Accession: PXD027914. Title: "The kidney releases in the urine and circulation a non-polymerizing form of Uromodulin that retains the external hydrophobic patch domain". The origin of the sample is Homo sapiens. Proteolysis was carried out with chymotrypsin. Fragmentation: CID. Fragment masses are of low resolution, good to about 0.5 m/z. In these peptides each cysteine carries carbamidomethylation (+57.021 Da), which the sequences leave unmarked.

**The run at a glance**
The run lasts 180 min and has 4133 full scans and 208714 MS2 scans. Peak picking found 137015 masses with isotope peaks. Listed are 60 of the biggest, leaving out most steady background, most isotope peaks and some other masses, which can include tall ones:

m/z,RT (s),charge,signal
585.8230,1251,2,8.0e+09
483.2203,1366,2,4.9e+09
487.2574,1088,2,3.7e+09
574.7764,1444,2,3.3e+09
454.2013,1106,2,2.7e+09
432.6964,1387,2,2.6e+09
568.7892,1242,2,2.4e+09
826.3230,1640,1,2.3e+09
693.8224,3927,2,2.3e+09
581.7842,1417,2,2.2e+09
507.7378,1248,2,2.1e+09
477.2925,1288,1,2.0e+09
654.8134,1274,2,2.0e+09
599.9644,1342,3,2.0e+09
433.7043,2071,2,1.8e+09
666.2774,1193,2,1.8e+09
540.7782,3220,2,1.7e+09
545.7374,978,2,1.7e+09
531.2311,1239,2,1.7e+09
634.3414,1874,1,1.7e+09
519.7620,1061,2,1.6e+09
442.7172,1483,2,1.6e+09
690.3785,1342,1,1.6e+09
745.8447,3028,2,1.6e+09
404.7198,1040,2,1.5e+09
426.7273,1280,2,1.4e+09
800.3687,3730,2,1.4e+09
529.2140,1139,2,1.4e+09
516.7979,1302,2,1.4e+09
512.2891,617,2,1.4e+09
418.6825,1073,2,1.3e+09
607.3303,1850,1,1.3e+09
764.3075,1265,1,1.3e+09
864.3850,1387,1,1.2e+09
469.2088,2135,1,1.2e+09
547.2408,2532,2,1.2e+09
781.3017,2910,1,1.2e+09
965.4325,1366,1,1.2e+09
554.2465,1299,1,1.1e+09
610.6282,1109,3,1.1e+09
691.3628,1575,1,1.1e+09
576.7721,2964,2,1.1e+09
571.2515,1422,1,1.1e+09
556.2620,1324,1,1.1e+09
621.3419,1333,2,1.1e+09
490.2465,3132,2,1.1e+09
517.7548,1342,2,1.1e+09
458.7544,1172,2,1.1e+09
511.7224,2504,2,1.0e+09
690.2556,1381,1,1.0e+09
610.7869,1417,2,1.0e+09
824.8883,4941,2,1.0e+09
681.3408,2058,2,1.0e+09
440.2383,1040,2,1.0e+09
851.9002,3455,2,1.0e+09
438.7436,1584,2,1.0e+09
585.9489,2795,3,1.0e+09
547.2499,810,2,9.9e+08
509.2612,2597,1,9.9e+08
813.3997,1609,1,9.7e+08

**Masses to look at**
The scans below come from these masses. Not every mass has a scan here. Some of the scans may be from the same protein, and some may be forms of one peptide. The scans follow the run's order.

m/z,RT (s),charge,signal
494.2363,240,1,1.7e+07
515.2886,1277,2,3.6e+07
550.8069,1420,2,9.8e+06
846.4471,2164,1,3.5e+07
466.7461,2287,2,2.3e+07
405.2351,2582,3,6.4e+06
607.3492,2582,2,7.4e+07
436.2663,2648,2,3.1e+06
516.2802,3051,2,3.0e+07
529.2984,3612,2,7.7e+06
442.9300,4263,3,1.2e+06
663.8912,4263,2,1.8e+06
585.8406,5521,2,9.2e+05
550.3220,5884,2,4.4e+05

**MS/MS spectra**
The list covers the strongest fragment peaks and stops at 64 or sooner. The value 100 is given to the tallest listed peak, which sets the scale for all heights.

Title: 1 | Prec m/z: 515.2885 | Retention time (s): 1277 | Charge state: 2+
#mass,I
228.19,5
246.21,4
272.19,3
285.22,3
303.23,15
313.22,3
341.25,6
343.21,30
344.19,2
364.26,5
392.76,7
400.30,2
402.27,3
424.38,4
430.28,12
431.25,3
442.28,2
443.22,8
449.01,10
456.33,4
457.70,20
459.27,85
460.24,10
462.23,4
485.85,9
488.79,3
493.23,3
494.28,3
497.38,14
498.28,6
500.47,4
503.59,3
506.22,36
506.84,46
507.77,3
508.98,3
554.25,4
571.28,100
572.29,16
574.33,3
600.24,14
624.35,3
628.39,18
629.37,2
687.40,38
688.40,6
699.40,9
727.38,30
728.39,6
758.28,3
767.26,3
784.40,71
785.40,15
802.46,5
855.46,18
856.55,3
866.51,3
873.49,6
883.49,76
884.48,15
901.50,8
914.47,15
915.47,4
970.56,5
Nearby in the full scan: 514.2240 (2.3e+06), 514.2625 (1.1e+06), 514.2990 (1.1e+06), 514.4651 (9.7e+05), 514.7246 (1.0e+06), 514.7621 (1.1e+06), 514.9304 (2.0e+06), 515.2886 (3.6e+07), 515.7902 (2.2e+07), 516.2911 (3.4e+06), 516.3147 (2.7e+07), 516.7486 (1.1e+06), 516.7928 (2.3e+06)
Interpretation: RADLDGVGVK
Confidence in the match: 0.99
From: Pro-epidermal growth factor (EGF, P01133)
Peak assignments: 246.21 = y2 | 303.23 = y3 | 402.27 = y4 | 459.27 = y5 | 574.33 = y6 | 687.40 = y7 | 802.46 = y8 | 873.49 = y9 | 343.21 = b3 | 456.33 = b4 | 571.28 = b5 | 628.39 = b6 | 727.38 = b7 | 784.40 = b8 | 883.49 = b9 | 285.22 = y3-H2O | 554.25 = b5-NH3 | 866.51 = b9-NH3 | 699.40 = a7 | 855.46 = y9-H2O or a9 | 506.22 = prec-H2O++ | 460.24 = y5 13C | 572.29 = b5 13C | 629.37 = b6 13C | 688.40 = y7 13C | 728.39 = b7 13C | 884.48 = b9 13C

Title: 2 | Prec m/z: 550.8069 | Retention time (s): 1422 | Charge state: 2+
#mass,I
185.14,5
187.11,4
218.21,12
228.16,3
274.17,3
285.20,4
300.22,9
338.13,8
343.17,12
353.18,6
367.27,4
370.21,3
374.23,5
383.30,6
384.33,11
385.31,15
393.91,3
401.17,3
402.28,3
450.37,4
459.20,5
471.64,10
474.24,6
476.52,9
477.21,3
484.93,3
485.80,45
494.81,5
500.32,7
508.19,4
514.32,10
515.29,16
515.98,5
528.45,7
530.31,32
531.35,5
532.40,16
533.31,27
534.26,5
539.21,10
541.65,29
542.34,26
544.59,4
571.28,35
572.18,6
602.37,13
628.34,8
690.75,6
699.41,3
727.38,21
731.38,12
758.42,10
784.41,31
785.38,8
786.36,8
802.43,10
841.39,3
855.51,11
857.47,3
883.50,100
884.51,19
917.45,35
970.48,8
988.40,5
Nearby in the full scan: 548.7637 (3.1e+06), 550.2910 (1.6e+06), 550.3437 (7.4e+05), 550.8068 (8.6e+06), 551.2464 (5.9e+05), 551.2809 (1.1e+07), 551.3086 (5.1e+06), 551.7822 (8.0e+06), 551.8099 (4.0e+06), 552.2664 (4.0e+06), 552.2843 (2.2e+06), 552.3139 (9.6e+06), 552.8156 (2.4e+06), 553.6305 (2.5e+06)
Against scan 1, this peptide measures about 71.04 Da heavier. The peaks in common include that scan's b3, b5, b6, b7, b8 and b9. Shifted by that mass: scan 1's y3 to 374.23 (y4 here), y5 to 530.31 (y6 here), y7 to 758.42 (y8 here).
Interpretation: RADLDGVGVKA
Confidence in the match: 0.99
From: Pro-epidermal growth factor (EGF, P01133)
Peak assignments: 218.21 = y2 | 374.23 = y4 | 530.31 = y6 | 758.42 = y8 | 228.16 = b2 | 343.17 = b3 | 571.28 = b5 | 628.34 = b6 | 727.38 = b7 | 784.41 = b8 | 883.50 = b9 | 300.22 = y3-NH3 | 699.41 = a7 | 855.51 = a9 or y9-H2O | 541.65 = prec-H2O++ | 531.35 = y6 13C | 572.18 = b5 13C | 785.38 = b8 13C | 884.51 = b9 13C

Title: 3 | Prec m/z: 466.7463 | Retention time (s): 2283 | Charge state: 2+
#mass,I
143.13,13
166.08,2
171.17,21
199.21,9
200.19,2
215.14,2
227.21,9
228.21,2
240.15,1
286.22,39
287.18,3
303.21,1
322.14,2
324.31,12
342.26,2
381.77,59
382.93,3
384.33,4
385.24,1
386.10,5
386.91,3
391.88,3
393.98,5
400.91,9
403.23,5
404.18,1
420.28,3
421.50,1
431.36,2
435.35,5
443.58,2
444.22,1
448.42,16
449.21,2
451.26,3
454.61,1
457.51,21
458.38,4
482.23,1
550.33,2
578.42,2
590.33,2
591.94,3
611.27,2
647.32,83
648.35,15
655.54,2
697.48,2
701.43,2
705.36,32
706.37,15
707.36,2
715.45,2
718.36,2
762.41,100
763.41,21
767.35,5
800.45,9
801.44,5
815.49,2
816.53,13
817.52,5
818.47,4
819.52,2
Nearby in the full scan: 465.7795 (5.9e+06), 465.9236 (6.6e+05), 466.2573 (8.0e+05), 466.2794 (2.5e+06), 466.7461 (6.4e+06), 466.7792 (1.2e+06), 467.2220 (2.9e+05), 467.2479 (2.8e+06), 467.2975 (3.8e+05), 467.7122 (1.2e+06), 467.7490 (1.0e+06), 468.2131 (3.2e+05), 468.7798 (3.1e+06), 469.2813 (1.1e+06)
Interpretation: AVDPVERF
Confidence in the match: 0.99
From: Pro-epidermal growth factor (EGF, P01133)
Peak assignments: 166.08 = y1 | 322.14 = y2 | 451.26 = y3 | 550.33 = y4 | 647.32 = y5 | 324.31 = y5++ | 762.41 = y6 | 381.77 = y6++ | 431.36 = y7++ | 171.17 = b2 | 286.22 = b3 | 611.27 = b6 | 767.35 = b7 | 143.13 = a2 | 648.35 = y5 13C | 763.41 = y6 13C

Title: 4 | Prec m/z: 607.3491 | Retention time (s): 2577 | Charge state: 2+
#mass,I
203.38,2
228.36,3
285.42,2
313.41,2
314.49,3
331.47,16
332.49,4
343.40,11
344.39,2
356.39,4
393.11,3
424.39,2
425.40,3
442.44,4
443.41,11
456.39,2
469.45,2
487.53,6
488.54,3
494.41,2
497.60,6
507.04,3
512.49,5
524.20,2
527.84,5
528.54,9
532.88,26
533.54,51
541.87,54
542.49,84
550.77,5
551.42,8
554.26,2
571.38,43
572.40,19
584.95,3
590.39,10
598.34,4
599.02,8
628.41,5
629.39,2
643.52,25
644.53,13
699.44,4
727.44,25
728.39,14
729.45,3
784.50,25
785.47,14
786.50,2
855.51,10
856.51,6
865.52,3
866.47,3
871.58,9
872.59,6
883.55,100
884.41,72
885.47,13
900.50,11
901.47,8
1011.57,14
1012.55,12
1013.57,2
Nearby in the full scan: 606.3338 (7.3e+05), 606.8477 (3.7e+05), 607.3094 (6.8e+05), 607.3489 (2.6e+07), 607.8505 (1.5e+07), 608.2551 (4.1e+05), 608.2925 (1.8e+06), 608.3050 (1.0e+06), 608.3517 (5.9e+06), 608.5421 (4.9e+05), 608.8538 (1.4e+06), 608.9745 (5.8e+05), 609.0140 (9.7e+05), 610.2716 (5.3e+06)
Compared with scan 2, the neutral mass is about 113.08 Da heavier. Recurring here: that scan's b2, b3, b5, b6, b7, b8 and b9. Moved by the same mass: scan 2's y2 to 331.47 (y3 here), y4 to 487.53 (y5 here), y6 to 643.52 (y7 here), y8 to 871.58 (y9 here).
Interpretation: RADLDGVGVKAL
Confidence in the match: 0.99
From: Pro-epidermal growth factor (EGF, P01133)
Peak assignments: 331.47 = y3 | 487.53 = y5 | 643.52 = y7 | 871.58 = y9 | 228.36 = b2 | 343.40 = b3 | 456.39 = b4 | 571.38 = b5 | 628.41 = b6 | 727.44 = b7 | 784.50 = b8 | 883.55 = b9 | 1011.57 = b10 | 541.87 = b11++ | 469.45 = y5-H2O | 554.26 = b5-NH3 | 865.52 = b9-H2O | 866.47 = b9-NH3 | 699.44 = a7 | 855.51 = a9 | 572.40 = b5 13C | 629.39 = b6 13C | 644.53 = y7 13C | 728.39 = b7 13C | 785.47 = b8 13C | 884.41 = b9 13C

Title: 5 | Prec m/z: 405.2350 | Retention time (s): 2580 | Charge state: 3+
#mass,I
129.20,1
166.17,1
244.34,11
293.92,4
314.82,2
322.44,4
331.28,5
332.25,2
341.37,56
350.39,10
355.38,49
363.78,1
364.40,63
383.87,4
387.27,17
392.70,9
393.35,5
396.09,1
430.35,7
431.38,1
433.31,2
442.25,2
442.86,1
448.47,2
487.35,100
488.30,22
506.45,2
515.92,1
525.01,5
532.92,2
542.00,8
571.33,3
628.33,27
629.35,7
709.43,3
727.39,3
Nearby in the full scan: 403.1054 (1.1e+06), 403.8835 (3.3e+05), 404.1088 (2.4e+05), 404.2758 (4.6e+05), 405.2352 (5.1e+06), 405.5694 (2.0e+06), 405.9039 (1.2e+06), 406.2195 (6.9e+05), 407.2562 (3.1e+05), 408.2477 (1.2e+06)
The same neutral mass as scan 4, in a different charge state and at about the same time. Shared peaks include scan 4's b5, b6, b7, b11++, y3 and y5.
Interpretation: RADLDGVGVKAL
Confidence in the match: 0.99
From: Pro-epidermal growth factor (EGF, P01133)
Peak assignments: 331.28 = y3 | 430.35 = y4 | 487.35 = y5 | 244.34 = y5++ | 293.92 = y6++ | 322.44 = y7++ | 571.33 = b5 | 628.33 = b6 | 314.82 = b6++ | 727.39 = b7 | 364.40 = b7++ | 392.70 = b8++ | 442.25 = b9++ | 542.00 = b11++ | 709.43 = b7-H2O | 355.38 = b7-H2O++ | 383.87 = b8-H2O++ | 433.31 = b9-H2O++ | 431.38 = y4 13C | 488.30 = y5 13C | 629.35 = b6 13C

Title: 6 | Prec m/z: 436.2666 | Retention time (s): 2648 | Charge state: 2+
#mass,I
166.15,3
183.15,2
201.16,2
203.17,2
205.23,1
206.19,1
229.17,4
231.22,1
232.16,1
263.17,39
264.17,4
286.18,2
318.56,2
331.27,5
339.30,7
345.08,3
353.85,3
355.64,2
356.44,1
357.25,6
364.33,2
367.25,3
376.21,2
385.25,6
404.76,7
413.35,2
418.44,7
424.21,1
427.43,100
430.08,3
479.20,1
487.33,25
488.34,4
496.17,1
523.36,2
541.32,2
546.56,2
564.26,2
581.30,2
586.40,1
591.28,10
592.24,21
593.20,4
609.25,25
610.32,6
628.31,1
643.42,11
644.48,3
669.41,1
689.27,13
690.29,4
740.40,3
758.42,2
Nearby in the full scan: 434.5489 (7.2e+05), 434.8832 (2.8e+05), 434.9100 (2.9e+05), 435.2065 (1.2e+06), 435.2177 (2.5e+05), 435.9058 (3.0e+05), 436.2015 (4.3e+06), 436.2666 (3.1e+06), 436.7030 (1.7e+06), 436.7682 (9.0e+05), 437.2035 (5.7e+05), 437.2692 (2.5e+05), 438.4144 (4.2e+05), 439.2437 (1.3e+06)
Compared with scan 5, this peptide measures about 342.16 Da lighter. Shared peaks include that scan's y3 and y5. Moved by the same mass: scan 5's b5 to 229.17 (b2 here), b7 to 385.25 (b4 here).
Interpretation: LDGVGVKAL
Confidence in the match: 0.99
From: Pro-epidermal growth factor (EGF, P01133)
Peak assignments: 331.27 = y3 | 487.33 = y5 | 643.42 = y7 | 229.17 = b2 | 385.25 = b4 | 541.32 = b6 | 413.35 = y4-NH3 | 367.25 = b4-H2O | 523.36 = b6-H2O | 357.25 = a4 | 427.43 = prec-H2O++ | 488.34 = y5 13C | 644.48 = y7 13C

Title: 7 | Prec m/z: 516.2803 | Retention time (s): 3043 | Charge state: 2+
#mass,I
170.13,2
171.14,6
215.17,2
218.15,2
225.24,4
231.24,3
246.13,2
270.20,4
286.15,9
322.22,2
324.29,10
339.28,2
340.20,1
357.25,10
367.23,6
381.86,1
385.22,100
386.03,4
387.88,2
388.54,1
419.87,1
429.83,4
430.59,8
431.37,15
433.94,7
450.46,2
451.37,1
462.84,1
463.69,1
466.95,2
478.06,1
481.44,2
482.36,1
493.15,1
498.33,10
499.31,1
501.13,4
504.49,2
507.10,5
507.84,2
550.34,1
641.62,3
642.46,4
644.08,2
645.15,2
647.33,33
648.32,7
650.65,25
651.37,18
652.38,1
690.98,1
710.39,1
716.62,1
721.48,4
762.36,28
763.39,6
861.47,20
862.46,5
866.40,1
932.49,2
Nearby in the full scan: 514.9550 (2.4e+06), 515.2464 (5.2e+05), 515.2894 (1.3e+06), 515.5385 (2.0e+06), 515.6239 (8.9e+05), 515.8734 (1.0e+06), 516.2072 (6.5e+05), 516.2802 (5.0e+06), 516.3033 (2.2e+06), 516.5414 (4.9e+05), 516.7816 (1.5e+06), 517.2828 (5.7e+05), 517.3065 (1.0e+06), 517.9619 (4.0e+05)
Relative to scan 3, this peptide measures about 99.07 Da heavier. Recurring here: that scan's y5, y5++, y6 and y7++. Shifted by that mass: scan 3's b2 to 270.20 (b3 here), b3 to 385.22 (b4 here).
Interpretation: VAVDPVERF
Confidence in the match: 0.99
From: Pro-epidermal growth factor (EGF, P01133)
Peak assignments: 647.33 = y5 | 324.29 = y5++ | 762.36 = y6 | 861.47 = y7 | 431.37 = y7++ | 932.49 = y8 | 466.95 = y8++ | 171.14 = b2 | 270.20 = b3 | 385.22 = b4 | 367.23 = b4-H2O | 357.25 = a4 | 386.03 = b4 13C | 648.32 = y5 13C | 763.39 = y6 13C | 862.46 = y7 13C

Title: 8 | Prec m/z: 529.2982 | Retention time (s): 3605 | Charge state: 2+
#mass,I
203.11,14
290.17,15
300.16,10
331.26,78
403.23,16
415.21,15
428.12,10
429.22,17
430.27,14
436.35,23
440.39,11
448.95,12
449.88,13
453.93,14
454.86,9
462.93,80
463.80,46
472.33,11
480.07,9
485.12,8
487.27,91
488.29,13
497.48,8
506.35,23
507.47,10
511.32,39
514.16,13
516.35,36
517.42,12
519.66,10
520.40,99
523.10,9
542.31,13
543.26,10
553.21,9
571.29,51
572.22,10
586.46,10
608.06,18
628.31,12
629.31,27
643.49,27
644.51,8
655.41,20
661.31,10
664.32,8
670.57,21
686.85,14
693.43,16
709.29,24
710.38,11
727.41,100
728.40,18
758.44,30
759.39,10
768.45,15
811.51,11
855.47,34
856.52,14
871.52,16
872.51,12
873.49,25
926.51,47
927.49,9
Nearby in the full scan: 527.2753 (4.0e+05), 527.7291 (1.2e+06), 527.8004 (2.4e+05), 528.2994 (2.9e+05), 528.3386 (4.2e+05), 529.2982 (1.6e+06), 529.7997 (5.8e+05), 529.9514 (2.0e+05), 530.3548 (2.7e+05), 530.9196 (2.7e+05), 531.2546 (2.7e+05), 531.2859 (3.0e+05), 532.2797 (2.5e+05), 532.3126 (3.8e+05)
Relative to scan 5, this peptide measures about 156.10 Da lighter. The peaks in common include that scan's y3, y4 and y5. Shifted by that mass: that scan's b5 to 415.21 (b4 here), b6 to 472.33 (b5 here), b7 to 571.29 (b6 here).
Interpretation: ADLDGVGVKAL
Confidence in the match: 0.99
From: Pro-epidermal growth factor (EGF, P01133)
Peak assignments: 203.11 = y2 | 331.26 = y3 | 430.27 = y4 | 487.27 = y5 | 586.46 = y6 | 643.49 = y7 | 758.44 = y8 | 871.52 = y9 | 436.35 = y9++ | 300.16 = b3 | 415.21 = b4 | 472.33 = b5 | 571.29 = b6 | 628.31 = b7 | 727.41 = b8 | 855.47 = b9 | 926.51 = b10 | 553.21 = b6-H2O | 709.29 = b8-H2O | 520.40 = prec-H2O++ | 488.29 = y5 13C | 572.22 = b6 13C | 644.51 = y7 13C | 710.38 = b8-H2O 13C | 728.40 = b8 13C | 759.39 = y8 13C | 856.52 = b9 13C | 927.49 = b10 13C

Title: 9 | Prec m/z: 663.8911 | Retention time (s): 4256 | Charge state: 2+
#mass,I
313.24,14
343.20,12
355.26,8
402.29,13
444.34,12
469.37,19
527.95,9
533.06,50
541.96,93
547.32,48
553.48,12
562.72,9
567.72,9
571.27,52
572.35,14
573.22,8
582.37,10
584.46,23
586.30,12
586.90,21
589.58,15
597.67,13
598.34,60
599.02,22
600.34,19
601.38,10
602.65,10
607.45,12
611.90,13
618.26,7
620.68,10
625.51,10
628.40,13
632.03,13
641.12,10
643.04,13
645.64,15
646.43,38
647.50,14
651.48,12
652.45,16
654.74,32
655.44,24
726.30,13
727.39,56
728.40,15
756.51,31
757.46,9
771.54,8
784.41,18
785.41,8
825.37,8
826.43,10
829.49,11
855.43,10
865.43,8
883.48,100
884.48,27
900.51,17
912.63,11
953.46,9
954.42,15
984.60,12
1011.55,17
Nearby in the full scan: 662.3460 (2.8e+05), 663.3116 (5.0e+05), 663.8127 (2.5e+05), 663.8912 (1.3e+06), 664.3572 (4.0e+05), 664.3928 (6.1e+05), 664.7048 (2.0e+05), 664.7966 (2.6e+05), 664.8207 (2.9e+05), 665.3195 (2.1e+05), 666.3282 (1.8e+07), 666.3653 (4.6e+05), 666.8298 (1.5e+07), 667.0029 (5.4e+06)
Relative to scan 4, the neutral mass is about 113.08 Da heavier. The peaks in common include scan 4's b3, b5, b6, b7, b8, b9, b10 and b11++. Shifted by that mass: that scan's y3 to 444.34 (y4 here), y7 to 756.51 (y8 here), y9 to 984.60 (y10 here).
Interpretation: RADLDGVGVKALL
Confidence in the match: 0.99
From: Pro-epidermal growth factor (EGF, P01133)
Peak assignments: 444.34 = y4 | 756.51 = y8 | 984.60 = y10 | 343.20 = b3 | 571.27 = b5 | 628.40 = b6 | 727.39 = b7 | 784.41 = b8 | 883.48 = b9 | 1011.55 = b10 | 541.96 = b11++ | 598.34 = b12++ | 865.43 = b9-H2O | 600.34 = y6 or a6 | 654.74 = prec-H2O++ | 572.35 = b5 13C | 728.40 = b7 13C | 757.46 = y8 13C | 785.41 = b8 13C | 884.48 = b9 13C

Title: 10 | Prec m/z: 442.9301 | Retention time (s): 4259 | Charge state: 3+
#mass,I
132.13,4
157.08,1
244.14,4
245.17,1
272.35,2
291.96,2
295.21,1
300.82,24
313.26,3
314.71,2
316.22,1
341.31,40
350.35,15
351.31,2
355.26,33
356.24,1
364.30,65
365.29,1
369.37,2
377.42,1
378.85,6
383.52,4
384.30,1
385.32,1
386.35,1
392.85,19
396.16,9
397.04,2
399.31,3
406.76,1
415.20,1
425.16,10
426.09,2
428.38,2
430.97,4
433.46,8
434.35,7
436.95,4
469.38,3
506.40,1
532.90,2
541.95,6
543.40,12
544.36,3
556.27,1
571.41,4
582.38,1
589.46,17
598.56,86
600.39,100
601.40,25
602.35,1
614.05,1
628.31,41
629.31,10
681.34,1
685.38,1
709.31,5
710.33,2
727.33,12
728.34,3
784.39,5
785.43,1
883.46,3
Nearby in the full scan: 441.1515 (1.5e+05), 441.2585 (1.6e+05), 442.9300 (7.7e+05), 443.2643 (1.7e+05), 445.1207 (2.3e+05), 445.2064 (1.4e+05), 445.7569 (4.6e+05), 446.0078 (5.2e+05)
The same neutral mass as scan 9, at another charge and at about the same time. Recurring here: scan 9's b5, b6, b7, b8, b9 and b12++.
Interpretation: RADLDGVGVKALL
Confidence in the match: 0.99
From: Pro-epidermal growth factor (EGF, P01133)
Peak assignments: 132.13 = y1 | 543.40 = y5 | 600.39 = y6 | 300.82 = y6++ | 350.35 = y7++ | 378.85 = y8++ | 571.41 = b5 | 628.31 = b6 | 314.71 = b6++ | 727.33 = b7 | 364.30 = b7++ | 784.39 = b8 | 392.85 = b8++ | 883.46 = b9 | 598.56 = b12++ | 709.31 = b7-H2O | 355.26 = b7-H2O++ | 532.90 = b11-H2O++ | 589.46 = b12-H2O++ | 544.36 = y5 13C | 601.40 = y6 13C | 629.31 = b6 13C | 728.34 = b7 13C | 785.43 = b8 13C

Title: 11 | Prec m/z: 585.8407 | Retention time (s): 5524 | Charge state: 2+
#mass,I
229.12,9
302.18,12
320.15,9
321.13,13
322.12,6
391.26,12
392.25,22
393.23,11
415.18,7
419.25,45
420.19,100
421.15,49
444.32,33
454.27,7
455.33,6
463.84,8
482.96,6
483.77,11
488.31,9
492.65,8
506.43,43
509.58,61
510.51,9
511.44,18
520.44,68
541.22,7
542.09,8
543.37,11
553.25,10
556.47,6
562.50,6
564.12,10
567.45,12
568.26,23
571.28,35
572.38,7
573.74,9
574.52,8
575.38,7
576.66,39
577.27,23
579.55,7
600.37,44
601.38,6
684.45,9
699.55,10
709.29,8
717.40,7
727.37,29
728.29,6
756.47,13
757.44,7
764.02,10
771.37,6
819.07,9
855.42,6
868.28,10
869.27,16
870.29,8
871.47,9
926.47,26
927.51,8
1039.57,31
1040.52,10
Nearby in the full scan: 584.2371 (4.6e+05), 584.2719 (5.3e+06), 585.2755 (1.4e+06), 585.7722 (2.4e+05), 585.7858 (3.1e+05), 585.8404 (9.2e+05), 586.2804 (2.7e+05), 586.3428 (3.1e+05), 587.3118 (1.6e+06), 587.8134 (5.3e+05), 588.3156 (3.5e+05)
Compared with scan 8, the neutral mass is about 113.09 Da heavier. Shared peaks include that scan's b4, b6, b8, b9 and b10. Moved by the same mass: scan 8's y3 to 444.32 (y4 here), y4 to 543.37 (y5 here), y5 to 600.37 (y6 here), y6 to 699.55 (y7 here), y7 to 756.47 (y8 here).
Interpretation: ADLDGVGVKALL
Confidence in the match: 0.99
From: Pro-epidermal growth factor (EGF, P01133)
Peak assignments: 444.32 = y4 | 543.37 = y5 | 600.37 = y6 | 699.55 = y7 | 756.47 = y8 | 871.47 = y9 | 415.18 = b4 | 571.28 = b6 | 727.37 = b8 | 855.42 = b9 | 926.47 = b10 | 463.84 = b10++ | 1039.57 = b11 | 520.44 = b11++ | 454.27 = b5-H2O | 553.25 = b6-H2O | 709.29 = b8-H2O | 576.66 = prec-H2O++ | 572.38 = b6 13C | 601.38 = y6 13C | 728.29 = b8 13C | 757.44 = y8 13C | 927.51 = b10 13C | 1040.52 = b11 13C

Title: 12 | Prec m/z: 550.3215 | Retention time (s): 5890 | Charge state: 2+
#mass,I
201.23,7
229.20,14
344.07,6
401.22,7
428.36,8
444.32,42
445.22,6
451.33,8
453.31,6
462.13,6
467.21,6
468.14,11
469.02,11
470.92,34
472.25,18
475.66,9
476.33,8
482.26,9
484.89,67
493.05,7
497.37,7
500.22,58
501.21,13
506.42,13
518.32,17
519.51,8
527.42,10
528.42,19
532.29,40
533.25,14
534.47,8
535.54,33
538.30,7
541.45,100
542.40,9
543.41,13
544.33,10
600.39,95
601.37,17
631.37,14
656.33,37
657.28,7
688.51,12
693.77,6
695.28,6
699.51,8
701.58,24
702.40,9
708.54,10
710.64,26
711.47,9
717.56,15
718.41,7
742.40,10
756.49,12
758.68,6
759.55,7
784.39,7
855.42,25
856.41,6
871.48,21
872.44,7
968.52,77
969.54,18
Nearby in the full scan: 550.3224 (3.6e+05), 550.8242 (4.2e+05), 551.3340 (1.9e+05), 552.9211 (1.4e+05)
Relative to scan 11, the neutral mass is about 71.04 Da lighter. Recurring here: that scan's y4, y5, y6, y7, y8 and y9. Shifted by that mass: that scan's b4 to 344.07 (b3 here), b6 to 500.22 (b5 here), b8 to 656.33 (b7 here), b9 to 784.39 (b8 here), b10 to 855.42 (b9 here).
Interpretation: DLDGVGVKALL
Confidence in the match: 0.99
From: Pro-epidermal growth factor (EGF, P01133)
Peak assignments: 444.32 = y4 | 543.41 = y5 | 600.39 = y6 | 699.51 = y7 | 756.49 = y8 | 871.48 = y9 | 229.20 = b2 | 344.07 = b3 | 401.22 = b4 | 500.22 = b5 | 656.33 = b7 | 784.39 = b8 | 855.42 = b9 | 968.52 = b10 | 484.89 = b10++ | 482.26 = b5-H2O | 201.23 = a2 | 472.25 = a5 | 541.45 = prec-H2O++ | 445.22 = y4 13C | 501.21 = b5 13C | 601.37 = y6 13C | 657.28 = b7 13C | 856.41 = b9 13C | 872.44 = y9 13C | 969.54 = b10 13C

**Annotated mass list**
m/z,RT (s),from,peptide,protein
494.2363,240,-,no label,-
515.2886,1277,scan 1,RADLDGVGVK,EGF
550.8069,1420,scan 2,RADLDGVGVKA,EGF
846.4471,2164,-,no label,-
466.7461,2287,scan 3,AVDPVERF,EGF
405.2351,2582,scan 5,RADLDGVGVKAL,EGF
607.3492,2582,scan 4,RADLDGVGVKAL,EGF
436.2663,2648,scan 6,LDGVGVKAL,EGF
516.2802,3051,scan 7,VAVDPVERF,EGF
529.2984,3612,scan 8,ADLDGVGVKAL,EGF
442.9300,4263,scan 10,RADLDGVGVKALL,EGF
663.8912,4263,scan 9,RADLDGVGVKALL,EGF
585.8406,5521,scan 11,ADLDGVGVKALL,EGF
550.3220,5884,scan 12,DLDGVGVKALL,EGF

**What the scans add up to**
- Scans 1, 2, 3, 4, 5, 6, 7, 8, 9, 10, 11 and 12: 10 peptides of Pro-epidermal growth factor (EGF, P01133). These scans cover residues 163-171 and 184-196 of its 1207 residues.